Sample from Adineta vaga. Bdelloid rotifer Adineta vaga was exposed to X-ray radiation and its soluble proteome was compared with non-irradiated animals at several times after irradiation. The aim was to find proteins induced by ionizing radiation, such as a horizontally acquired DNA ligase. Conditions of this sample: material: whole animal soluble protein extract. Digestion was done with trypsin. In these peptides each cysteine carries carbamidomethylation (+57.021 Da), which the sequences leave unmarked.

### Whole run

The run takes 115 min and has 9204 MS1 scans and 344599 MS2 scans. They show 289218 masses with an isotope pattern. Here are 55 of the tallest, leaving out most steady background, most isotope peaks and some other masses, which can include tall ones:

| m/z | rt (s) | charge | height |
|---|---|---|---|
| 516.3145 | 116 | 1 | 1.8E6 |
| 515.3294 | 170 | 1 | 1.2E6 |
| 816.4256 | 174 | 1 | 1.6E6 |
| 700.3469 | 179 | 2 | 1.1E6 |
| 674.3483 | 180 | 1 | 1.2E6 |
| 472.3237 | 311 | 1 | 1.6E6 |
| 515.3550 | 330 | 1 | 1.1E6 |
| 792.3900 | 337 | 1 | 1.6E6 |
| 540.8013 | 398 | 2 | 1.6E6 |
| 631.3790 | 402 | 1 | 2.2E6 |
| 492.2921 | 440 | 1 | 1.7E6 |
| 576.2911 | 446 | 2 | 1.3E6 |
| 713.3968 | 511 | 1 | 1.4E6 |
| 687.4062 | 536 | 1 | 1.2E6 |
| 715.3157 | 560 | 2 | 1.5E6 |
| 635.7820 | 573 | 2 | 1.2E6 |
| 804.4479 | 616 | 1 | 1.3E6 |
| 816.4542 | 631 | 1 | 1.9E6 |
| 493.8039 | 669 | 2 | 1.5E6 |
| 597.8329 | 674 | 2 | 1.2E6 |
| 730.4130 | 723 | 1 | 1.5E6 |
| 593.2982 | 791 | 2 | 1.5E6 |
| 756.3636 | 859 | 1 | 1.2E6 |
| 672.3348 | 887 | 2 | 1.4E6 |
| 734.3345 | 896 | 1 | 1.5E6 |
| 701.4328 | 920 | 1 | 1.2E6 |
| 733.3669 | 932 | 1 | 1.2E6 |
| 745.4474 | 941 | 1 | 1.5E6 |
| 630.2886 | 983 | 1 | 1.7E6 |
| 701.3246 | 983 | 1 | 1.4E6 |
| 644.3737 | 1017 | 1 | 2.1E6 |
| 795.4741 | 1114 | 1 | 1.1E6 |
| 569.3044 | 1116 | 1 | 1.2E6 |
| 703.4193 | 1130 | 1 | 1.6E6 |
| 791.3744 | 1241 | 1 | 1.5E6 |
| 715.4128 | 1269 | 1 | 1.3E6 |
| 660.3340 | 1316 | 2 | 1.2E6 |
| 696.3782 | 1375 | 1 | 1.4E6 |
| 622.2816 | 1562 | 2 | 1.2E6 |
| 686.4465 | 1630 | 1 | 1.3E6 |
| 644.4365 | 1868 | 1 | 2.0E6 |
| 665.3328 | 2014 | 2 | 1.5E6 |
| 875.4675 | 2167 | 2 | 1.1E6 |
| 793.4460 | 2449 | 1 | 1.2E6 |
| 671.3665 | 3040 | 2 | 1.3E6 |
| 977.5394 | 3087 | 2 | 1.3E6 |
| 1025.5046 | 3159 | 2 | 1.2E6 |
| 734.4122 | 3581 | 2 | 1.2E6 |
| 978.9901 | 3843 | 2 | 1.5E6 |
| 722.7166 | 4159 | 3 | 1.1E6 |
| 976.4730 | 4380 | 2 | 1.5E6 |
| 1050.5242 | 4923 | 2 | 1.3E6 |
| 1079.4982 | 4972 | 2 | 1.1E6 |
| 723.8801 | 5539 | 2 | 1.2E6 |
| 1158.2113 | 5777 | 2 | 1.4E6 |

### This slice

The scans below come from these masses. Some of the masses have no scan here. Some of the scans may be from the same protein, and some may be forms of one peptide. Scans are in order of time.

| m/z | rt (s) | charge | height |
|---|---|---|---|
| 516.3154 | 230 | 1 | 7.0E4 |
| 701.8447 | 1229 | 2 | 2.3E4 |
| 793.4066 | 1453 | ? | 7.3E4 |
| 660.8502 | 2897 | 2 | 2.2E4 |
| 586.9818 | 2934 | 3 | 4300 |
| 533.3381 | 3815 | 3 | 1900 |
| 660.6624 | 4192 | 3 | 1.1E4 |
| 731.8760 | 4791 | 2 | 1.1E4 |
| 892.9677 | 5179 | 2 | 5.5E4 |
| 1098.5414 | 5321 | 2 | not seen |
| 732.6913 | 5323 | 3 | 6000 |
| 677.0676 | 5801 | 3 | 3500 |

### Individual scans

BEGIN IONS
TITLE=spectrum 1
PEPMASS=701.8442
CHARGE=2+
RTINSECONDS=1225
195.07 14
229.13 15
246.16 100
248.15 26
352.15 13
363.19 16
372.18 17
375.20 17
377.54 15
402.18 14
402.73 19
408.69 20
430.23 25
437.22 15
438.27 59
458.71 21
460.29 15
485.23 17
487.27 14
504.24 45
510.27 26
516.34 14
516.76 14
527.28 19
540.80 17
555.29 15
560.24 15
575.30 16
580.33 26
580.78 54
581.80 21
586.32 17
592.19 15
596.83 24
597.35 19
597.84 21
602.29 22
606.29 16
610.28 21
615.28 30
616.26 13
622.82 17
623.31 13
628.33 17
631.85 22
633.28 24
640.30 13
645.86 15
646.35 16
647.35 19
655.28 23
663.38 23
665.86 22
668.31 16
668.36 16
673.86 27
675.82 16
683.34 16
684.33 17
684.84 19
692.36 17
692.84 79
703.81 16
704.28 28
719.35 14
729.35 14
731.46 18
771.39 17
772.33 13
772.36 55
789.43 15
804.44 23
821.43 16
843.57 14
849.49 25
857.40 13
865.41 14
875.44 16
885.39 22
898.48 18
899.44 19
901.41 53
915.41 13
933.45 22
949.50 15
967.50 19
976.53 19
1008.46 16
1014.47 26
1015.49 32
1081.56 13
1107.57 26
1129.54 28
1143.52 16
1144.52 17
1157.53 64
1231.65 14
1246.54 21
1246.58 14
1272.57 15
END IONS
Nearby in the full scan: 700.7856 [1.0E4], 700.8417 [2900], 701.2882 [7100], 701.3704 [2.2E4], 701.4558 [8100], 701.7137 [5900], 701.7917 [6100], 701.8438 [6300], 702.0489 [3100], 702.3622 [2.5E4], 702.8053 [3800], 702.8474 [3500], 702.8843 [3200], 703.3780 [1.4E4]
Ions assigned:
  246.16 y2
  375.20 y3
  504.24 y4
  633.28 y5
  580.78 y9++
  372.18 b3
  899.44 b7
  1157.53 b9
  229.13 y2-NH3
  615.28 y5-H2O
  616.26 y5-NH3
  772.36 y6-NH3
  901.41 y7-NH3
  1014.47 y8-NH3
  1143.52 y9-NH3
  1272.57 y10-NH3
  606.29 b10-NH3++
  1129.54 a9
  692.84 parent-H2O++
  1144.52 y9-NH3 isotope
Sequence: LEELEREEEAR
Confidence: very high, 99%
Source protein: Nucleolar GTP-binding protein 1 (EDS130_LOCUS16968, A0A814FVK8, Adineta ricciae)

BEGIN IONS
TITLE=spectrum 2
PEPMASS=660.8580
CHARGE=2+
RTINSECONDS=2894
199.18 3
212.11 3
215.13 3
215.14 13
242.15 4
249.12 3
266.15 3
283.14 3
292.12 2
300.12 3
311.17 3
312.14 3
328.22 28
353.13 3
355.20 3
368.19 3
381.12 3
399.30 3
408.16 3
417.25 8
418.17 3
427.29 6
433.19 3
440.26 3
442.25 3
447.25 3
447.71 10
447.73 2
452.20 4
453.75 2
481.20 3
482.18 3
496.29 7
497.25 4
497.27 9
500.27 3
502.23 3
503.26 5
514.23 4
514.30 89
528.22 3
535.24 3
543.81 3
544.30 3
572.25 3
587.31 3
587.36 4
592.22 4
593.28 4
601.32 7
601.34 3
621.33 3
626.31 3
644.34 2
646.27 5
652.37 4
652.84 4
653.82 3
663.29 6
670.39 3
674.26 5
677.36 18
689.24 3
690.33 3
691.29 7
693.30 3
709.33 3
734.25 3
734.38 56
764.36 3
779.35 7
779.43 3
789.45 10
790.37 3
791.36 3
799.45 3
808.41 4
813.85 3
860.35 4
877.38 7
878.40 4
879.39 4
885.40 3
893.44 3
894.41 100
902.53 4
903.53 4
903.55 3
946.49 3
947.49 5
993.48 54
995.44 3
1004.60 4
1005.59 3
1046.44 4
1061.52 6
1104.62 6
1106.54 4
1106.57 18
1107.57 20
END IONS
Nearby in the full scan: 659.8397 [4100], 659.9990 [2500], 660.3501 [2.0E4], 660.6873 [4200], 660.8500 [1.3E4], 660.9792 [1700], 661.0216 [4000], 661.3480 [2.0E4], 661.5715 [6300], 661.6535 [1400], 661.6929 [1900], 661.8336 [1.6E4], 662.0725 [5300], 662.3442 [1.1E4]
Ions assigned:
  417.25 y4
  514.30 y5
  677.36 y6
  734.38 y7
  894.41 y8
  447.71 y8++
  993.48 y9
  497.25 y9++
  1106.57 y10
  215.14 b2
  328.22 b3
  427.29 b4
  644.34 b6
  497.27 y5-NH3
  877.38 y8-NH3
  399.30 a4
  212.11 internal PN
  311.17 internal PNV
  368.19 internal PNVG
  381.12 internal CGY
  1107.57 y10 isotope
Sequence: TLLVCGYPNVGK
Confidence: very high, 99%
Source protein: Nucleolar GTP-binding protein 1 (EDS130_LOCUS16968, A0A814FVK8, Adineta ricciae)

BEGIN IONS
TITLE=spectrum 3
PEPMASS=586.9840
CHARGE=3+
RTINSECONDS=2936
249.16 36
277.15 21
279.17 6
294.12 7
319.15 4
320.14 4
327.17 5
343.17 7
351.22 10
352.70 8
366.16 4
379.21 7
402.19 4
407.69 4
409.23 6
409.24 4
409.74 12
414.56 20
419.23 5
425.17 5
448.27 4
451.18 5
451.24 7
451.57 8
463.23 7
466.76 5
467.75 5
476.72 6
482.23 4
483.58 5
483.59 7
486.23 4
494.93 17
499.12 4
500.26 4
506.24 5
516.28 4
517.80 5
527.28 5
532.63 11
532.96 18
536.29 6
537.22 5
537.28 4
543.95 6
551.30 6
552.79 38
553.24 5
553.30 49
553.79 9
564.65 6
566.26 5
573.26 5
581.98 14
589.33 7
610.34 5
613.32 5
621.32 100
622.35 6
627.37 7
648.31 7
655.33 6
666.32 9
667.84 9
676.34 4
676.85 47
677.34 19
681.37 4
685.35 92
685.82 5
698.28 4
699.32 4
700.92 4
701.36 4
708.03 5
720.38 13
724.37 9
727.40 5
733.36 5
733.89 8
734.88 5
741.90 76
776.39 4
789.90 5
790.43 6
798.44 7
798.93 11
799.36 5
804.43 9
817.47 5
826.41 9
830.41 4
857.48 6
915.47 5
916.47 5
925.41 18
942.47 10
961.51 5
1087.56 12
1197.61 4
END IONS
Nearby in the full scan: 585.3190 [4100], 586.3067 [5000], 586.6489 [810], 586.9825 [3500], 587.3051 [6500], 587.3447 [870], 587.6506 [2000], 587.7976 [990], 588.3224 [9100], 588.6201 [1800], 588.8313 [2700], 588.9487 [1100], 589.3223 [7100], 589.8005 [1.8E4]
Ions assigned:
  279.17 y4++
  352.70 y5++
  817.47 y6
  409.24 y6++
  466.76 y7++
  552.79 y9++
  621.32 y10++
  685.35 y11++
  741.90 y12++
  494.93 y12+++
  798.44 y13++
  532.63 y13+++
  277.15 b2
  942.47 b8
  666.32 b11++
  915.47 y7-NH3
  1087.56 y9-NH3
  676.34 y11-H2O++
  676.85 y11-NH3++
  463.23 b8-NH3++
  249.16 a2
  379.21 internal IQH
  532.96 y13+++ isotope
  553.30 y9++ isotope
  798.93 y13++ isotope
Sequence: YLIQHATDIFERPR
Confidence: very high, 99%
Source protein: Rho-GAP domain-containing protein (EDS130_LOCUS2851, A0A813Q4K8, Adineta ricciae)

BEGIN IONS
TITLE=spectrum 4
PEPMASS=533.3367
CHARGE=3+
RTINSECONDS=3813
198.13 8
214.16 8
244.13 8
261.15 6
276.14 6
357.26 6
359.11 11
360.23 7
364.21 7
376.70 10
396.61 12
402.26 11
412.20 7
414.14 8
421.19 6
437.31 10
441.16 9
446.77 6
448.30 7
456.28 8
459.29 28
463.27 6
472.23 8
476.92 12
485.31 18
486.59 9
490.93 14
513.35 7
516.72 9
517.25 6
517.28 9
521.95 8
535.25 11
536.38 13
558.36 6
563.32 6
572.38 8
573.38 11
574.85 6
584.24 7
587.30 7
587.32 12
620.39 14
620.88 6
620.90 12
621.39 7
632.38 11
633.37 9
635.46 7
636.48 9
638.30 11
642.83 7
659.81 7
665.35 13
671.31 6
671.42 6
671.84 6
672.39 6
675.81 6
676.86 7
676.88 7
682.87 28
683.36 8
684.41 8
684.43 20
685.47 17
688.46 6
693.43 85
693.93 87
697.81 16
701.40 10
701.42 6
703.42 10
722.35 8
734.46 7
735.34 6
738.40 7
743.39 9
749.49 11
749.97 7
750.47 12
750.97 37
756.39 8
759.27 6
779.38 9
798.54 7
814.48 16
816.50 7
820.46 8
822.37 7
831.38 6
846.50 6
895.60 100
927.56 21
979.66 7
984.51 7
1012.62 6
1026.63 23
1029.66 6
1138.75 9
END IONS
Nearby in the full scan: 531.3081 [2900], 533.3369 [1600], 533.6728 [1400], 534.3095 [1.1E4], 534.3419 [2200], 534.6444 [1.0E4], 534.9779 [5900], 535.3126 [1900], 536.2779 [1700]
Ions assigned:
  261.15 y2
  459.29 y4
  572.38 y5
  685.47 y6
  798.54 y7
  895.60 y8
  448.30 y8++
  693.43 y12++
  749.97 y13++
  360.23 b3
  703.42 b6
  1026.63 b9
  244.13 y2-NH3
  684.43 y12-H2O++
  437.31 internal PLLI
  536.38 internal PLLIV
  693.93 y12++ isotope
  750.47 y13++ isotope
Sequence: VLFTNKPLLIVVNK
Confidence: very high, 99%
Source protein: Nucleolar GTP-binding protein 1 (EDS130_LOCUS16968, A0A814FVK8, Adineta ricciae)

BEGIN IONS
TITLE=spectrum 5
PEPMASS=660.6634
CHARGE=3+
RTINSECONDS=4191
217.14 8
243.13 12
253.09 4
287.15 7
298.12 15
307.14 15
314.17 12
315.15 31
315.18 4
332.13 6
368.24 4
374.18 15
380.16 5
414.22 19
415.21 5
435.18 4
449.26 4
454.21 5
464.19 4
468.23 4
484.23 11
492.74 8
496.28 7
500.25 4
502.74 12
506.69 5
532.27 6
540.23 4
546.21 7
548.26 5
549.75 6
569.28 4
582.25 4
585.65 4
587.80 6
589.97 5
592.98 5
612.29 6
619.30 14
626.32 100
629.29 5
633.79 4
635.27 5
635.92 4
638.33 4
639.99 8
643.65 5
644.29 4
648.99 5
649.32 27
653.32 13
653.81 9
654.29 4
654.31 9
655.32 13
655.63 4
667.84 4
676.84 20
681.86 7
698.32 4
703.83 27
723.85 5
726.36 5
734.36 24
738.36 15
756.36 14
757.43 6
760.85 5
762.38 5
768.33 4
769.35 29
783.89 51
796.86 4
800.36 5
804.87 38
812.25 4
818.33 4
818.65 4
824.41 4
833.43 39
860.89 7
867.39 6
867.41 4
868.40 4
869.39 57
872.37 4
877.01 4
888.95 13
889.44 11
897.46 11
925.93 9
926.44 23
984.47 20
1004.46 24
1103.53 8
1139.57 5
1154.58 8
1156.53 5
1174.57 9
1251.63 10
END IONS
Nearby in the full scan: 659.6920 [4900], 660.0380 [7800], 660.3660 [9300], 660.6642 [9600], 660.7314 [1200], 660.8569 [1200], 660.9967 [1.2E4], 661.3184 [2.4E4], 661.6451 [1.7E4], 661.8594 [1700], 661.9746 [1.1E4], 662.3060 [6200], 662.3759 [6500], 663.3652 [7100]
Ions assigned:
  532.27 y4
  619.30 y5
  756.36 y6
  984.47 y8
  492.74 y8++
  1154.58 y10
  1251.63 y11
  626.32 y11++
  676.84 y12++
  734.36 y13++
  783.89 y14++
  833.43 y15++
  897.46 y16++
  315.15 b2
  414.22 b3
  738.36 y6-H2O
  484.23 y8-NH3++
  569.28 y10-NH3++
  667.84 y12-H2O++
  888.95 y16-NH3++
  298.12 b2-NH3
  287.15 a2
  243.13 internal LE
  314.17 internal VVD
Sequence: WQVVDTPGILDHSLEDR
Confidence: very high, 99%
Source protein: Nucleolar GTP-binding protein 1 (EDS130_LOCUS16968, A0A814FVK8, Adineta ricciae)
Likely co-fragmented peptide: MLEAMTMAVHEGNIFCK [z=3] - y2 307.14, b3 374.18, y8 1004.46, y9 1103.53, y10 1174.57

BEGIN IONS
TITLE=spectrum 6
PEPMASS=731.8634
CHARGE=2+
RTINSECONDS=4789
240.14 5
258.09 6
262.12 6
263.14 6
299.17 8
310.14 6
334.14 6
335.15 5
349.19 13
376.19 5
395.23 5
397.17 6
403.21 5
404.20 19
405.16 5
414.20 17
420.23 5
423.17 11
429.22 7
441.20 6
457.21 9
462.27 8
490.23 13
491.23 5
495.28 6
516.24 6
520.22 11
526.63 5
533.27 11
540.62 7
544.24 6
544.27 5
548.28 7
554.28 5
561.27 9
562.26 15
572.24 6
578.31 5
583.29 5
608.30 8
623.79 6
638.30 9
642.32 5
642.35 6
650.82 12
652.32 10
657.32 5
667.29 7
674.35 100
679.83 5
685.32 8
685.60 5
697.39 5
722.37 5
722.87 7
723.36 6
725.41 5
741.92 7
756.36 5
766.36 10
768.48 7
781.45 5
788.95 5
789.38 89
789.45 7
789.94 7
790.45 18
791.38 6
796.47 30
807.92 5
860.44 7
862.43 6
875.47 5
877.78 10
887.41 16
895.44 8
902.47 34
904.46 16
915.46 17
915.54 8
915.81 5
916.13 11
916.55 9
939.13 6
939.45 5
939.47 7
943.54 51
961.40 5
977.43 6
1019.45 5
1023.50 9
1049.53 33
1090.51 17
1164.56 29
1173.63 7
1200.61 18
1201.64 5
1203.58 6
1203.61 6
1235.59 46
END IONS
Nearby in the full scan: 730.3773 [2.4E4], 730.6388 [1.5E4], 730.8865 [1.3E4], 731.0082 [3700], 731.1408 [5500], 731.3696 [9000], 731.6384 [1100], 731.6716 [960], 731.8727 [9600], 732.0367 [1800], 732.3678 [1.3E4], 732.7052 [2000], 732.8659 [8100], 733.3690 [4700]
Ions assigned:
  349.19 y3
  462.27 y4
  902.47 y8
  1049.53 y9
  1164.56 y10
  1235.59 y11
  299.17 b3
  414.20 b4
  561.27 b5
  674.35 b6
  789.38 b7
  397.17 b4-NH3
  544.24 b5-NH3
  657.32 b6-NH3
  533.27 a5
  722.87 parent-H2O++
  723.36 parent-NH3++
  334.14 internal ADF
  376.19 internal DFI
  441.20 internal IDPD
  457.21 internal PDIM
Sequence: NIADFIDPDIMAK
Confidence: very high, 99%
Source protein: Nucleolar GTP-binding protein 1 (EDS130_LOCUS16968, A0A814FVK8, Adineta ricciae)
Likely co-fragmented peptide: YPLGFTFSFPCK [z=2] - y3 404.20, y5 638.30, y9 1090.51, y10 1203.58

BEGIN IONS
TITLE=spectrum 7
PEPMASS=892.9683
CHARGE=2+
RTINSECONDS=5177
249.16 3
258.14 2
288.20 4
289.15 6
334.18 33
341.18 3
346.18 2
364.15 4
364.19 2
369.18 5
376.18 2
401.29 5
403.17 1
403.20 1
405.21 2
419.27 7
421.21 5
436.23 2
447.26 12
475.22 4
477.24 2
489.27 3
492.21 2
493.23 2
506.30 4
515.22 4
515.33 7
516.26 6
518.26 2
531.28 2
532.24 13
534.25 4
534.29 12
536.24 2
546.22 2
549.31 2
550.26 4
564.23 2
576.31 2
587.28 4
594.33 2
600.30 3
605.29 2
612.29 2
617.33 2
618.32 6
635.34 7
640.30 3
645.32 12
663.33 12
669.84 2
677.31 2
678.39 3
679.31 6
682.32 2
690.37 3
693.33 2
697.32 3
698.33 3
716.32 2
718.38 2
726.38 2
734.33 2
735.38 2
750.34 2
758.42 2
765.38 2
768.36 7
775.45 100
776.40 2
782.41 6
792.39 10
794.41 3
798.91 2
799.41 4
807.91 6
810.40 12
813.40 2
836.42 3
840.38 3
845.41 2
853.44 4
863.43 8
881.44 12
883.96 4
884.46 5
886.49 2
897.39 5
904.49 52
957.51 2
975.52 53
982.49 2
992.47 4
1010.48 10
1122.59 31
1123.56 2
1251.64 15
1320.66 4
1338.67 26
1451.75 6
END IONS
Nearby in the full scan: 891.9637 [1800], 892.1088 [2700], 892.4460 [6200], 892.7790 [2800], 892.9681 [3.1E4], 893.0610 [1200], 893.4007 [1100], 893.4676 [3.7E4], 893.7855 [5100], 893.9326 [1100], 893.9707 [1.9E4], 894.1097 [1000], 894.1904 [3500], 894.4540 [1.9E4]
Ions assigned:
  288.20 y2
  401.29 y3
  515.33 y4
  678.39 y5
  775.45 y6
  904.49 y7
  975.52 y8
  1122.59 y9
  1251.64 y10
  1338.67 y11
  669.84 y11++
  1451.75 y12
  726.38 y12++
  807.91 y13++
  334.18 b3
  447.26 b4
  534.29 b5
  663.33 b6
  810.40 b7
  881.44 b8
  1010.48 b9
  758.42 y6-NH3
  957.51 y8-H2O
  1320.66 y11-H2O
  798.91 y13-H2O++
  645.32 b6-H2O
  792.39 b7-H2O
  863.43 b8-H2O
  992.47 b9-H2O
  419.27 a4
  506.30 a5
  635.34 a6
  782.41 a7
  853.44 a8
  982.49 a9
  883.96 parent-H2O++
  884.46 parent-NH3++
  346.18 internal YLS-H2O
  364.15 internal SEF
  364.19 internal YLS
  477.24 internal LSEF
  493.23 internal YLSE
Sequence: GLYLSEFAEPYNILR
Confidence: very high, 99%
Source protein: a variant or close relative of DJ-1/PfpI domain-containing protein (EDS130_LOCUS10386, A0A814ADK8, Adineta ricciae)

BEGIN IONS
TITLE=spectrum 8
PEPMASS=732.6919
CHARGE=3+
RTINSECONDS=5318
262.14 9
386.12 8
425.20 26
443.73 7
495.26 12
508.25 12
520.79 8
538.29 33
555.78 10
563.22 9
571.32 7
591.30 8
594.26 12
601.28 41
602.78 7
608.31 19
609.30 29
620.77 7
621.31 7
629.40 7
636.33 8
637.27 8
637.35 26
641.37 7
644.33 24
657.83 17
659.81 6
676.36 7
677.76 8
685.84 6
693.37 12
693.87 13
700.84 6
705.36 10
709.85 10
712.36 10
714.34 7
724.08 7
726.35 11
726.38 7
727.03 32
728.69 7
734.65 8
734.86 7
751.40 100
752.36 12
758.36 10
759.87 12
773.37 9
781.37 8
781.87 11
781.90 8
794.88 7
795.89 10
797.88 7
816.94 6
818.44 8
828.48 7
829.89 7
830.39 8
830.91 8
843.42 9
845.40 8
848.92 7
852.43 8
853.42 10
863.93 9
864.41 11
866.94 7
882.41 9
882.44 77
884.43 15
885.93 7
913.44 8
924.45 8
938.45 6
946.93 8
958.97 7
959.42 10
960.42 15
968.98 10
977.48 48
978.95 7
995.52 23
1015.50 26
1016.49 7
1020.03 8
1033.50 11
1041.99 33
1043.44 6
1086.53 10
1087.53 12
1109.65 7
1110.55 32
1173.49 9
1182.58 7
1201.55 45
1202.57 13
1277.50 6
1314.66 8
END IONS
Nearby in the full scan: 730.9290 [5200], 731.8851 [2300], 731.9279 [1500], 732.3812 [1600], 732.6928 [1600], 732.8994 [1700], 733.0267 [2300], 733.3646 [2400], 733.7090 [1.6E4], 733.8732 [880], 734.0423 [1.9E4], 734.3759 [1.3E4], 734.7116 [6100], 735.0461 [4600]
Ions assigned:
  262.14 y2
  425.20 y3
  538.29 y4
  637.35 y5
  751.40 y6
  882.44 y7
  995.52 y8
  1110.55 y9
  555.78 y9++
  591.30 y10++
  794.88 y13++
  977.48 y16++
  1041.99 y17++
  608.31 b5
  705.36 b6
  852.43 b7
  1015.50 b8
  508.25 b8++
  1086.53 b9
  1201.55 b10
  601.28 b10++
  1314.66 b11
  657.83 b11++
  829.89 b14++
  968.98 y16-NH3++
  1033.50 y17-NH3++
  714.34 b12-H2O++
  958.97 b16-H2O++
  1016.49 b17-H2O++
  727.03 parent-NH3+++
  594.26 internal PFYAD
  830.39 b14++ isotope
  1087.53 b9 isotope
Sequence: LEEVHPFYADLMNVLYDK
Confidence: very high, 99%
Source protein: Nucleolar GTP-binding protein 1 (EDS130_LOCUS16968, A0A814FVK8, Adineta ricciae)

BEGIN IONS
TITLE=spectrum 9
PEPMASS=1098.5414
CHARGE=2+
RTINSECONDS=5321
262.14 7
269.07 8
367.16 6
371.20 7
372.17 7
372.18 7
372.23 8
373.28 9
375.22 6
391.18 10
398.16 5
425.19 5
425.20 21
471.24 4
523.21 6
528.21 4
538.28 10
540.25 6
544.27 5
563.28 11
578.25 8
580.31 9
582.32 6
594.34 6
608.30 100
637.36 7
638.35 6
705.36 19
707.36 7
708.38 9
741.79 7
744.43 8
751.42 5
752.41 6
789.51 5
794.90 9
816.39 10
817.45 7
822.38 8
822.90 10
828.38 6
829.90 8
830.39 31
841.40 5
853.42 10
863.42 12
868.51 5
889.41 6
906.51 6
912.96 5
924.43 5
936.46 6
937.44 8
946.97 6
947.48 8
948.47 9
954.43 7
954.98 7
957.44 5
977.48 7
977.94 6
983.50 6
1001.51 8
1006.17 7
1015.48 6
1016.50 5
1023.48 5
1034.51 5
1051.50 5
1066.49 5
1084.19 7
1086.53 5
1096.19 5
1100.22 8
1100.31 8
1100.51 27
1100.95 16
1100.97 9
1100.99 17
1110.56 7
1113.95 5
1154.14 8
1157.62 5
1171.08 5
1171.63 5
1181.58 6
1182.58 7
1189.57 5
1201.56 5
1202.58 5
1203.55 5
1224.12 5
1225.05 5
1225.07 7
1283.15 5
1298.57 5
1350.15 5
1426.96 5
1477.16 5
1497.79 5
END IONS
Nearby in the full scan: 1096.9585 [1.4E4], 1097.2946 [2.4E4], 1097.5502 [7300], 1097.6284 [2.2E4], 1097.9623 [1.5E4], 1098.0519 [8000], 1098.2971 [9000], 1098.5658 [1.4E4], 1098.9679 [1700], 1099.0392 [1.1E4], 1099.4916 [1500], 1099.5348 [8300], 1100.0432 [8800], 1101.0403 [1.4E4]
The same neutral mass as scan 8, in a different charge state and at about the same time. Recurring here: scan 8's b14++, y2, y3, y4, y5, y9, y13++ and y16++.
Ions assigned:
  262.14 y2
  425.20 y3
  538.28 y4
  637.36 y5
  1110.56 y9
  1181.58 y10
  794.90 y13++
  863.42 y14++
  912.96 y15++
  977.48 y16++
  372.17 b3
  471.24 b4
  608.30 b5
  705.36 b6
  1015.48 b8
  1086.53 b9
  1201.56 b10
  829.90 b14++
  580.31 a5
  1182.58 y10 isotope
Sequence: LEEVHPFYADLMNVLYDK
Confidence: very high, 99%
Source protein: Nucleolar GTP-binding protein 1 (EDS130_LOCUS16968, A0A814FVK8, Adineta ricciae)

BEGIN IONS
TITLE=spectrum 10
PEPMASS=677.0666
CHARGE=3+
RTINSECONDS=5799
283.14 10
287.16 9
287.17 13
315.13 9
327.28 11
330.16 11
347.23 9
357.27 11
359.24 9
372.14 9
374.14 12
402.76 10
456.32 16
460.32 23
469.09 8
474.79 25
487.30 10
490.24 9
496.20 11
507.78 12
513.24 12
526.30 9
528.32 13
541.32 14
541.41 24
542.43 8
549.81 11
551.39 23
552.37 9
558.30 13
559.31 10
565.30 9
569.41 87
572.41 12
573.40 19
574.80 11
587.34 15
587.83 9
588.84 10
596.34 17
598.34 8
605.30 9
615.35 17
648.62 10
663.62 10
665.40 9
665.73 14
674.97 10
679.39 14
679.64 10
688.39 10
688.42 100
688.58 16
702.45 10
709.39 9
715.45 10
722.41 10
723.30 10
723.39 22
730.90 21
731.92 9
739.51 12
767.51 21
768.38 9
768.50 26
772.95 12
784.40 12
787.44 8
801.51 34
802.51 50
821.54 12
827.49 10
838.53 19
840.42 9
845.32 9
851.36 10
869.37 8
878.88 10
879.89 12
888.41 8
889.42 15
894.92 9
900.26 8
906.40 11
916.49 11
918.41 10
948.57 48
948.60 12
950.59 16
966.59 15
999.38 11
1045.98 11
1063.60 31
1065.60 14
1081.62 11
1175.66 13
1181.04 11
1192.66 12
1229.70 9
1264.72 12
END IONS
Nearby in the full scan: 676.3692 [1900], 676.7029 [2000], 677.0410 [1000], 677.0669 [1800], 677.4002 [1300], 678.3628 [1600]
Ions assigned:
  347.23 y3
  460.32 y4
  573.40 y5
  688.42 y6
  801.51 y7
  948.57 y8
  474.79 y8++
  1063.60 y9
  596.34 y10++
  730.90 y13++
  787.44 y14++
  456.32 b4
  569.41 b5
  767.51 b7
  838.53 b8
  966.59 b9
  1081.62 b10
  541.32 b10++
  587.34 y10-H2O++
  587.83 y10-NH3++
  551.39 b5-H2O
  552.37 b5-NH3
  948.60 b9-H2O
  327.28 a3
  541.41 a5
  739.51 a7
Sequence: K(me)IVTIPTAQDFIDIILSK
Confidence: high, 85%
Source protein: Nucleolar GTP-binding protein 1 (EDS130_LOCUS16968, A0A814FVK8, Adineta ricciae)

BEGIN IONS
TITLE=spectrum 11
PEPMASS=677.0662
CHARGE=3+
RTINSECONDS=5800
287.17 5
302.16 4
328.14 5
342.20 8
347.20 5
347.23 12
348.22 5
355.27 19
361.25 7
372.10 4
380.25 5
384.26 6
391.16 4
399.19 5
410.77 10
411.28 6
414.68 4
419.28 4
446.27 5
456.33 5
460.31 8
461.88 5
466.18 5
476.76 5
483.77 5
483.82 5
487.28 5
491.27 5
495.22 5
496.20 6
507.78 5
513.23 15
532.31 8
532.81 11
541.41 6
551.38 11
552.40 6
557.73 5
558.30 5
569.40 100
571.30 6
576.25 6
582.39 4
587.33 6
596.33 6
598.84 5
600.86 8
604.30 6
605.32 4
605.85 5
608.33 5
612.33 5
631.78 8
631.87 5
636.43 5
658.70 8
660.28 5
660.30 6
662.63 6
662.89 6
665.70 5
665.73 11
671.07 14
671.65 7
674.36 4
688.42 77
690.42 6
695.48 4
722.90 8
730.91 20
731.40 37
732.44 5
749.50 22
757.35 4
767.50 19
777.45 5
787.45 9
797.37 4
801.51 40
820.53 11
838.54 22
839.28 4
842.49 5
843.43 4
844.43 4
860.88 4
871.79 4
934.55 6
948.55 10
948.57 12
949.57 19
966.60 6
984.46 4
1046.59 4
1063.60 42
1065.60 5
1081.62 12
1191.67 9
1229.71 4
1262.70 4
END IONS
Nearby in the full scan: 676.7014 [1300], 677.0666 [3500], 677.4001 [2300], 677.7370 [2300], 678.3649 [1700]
The same precursor as scan 10 and at about the same time. Recurring here: scan 10's y4, y6, y7, y8, y9, y10++, y13++ and y14++.
Ions assigned:
  347.23 y3
  460.31 y4
  688.42 y6
  801.51 y7
  948.57 y8
  1063.60 y9
  532.31 y9++
  1191.67 y10
  596.33 y10++
  1262.70 y11
  730.91 y13++
  787.45 y14++
  355.27 b3
  456.33 b4
  569.40 b5
  767.50 b7
  384.26 b7++
  838.54 b8
  966.60 b9
  1081.62 b10
  1046.59 y9-NH3
  587.33 y10-H2O++
  551.38 b5-H2O
  749.50 b7-H2O
  820.53 b8-H2O
  410.77 b8-H2O++
  949.57 b9-NH3
  605.85 b11-H2O++
  662.89 b12-NH3++
  541.41 a5
  671.07 parent-H2O+++
  342.20 internal IDI
  391.16 internal QDF
  513.23 internal PTAQD
  660.30 internal PTAQDF
  532.81 y9++ isotope
Sequence: K(me)IVTIPTAQDFIDIILSK
Confidence: high, 85%
Source protein: Nucleolar GTP-binding protein 1 (EDS130_LOCUS16968, A0A814FVK8, Adineta ricciae)

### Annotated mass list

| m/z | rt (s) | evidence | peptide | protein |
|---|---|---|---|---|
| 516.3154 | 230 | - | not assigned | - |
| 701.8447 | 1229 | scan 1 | LEELEREEEAR | Nucleolar GTP-binding protein 1 (A0A814FVK8) |
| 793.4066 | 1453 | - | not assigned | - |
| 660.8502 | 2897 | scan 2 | TLLVCGYPNVGK | Nucleolar GTP-binding protein 1 (A0A814FVK8) |
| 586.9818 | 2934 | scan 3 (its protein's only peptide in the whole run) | YLIQHATDIFERPR | Rho-GAP domain-containing protein (A0A813Q4K8) (rests on one peptide) |
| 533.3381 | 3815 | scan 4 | VLFTNKPLLIVVNK | Nucleolar GTP-binding protein 1 (A0A814FVK8) |
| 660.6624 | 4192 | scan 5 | WQVVDTPGILDHSLEDR | Nucleolar GTP-binding protein 1 (A0A814FVK8) |
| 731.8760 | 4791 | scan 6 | NIADFIDPDIMAK | Nucleolar GTP-binding protein 1 (A0A814FVK8) |
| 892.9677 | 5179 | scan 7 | GLYLSEFAEPYNILR | a variant or close relative of DJ-1/PfpI domain-containing protein (A0A814ADK8) |
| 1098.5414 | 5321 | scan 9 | LEEVHPFYADLMNVLYDK | Nucleolar GTP-binding protein 1 (A0A814FVK8) |
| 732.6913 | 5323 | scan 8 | LEEVHPFYADLMNVLYDK | Nucleolar GTP-binding protein 1 (A0A814FVK8) |
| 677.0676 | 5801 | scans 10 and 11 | K(me)IVTIPTAQDFIDIILSK | Nucleolar GTP-binding protein 1 (A0A814FVK8) |

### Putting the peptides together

- Scans 1, 2, 4, 5, 6, 8, 9, 10 and 11: 7 peptides of Nucleolar GTP-binding protein 1 (EDS130_LOCUS16968, A0A814FVK8, Adineta ricciae). These scans cover residues 9-26, 73-90, 171-182, 218-234, 278-291 and 441-464 of its 640 residues.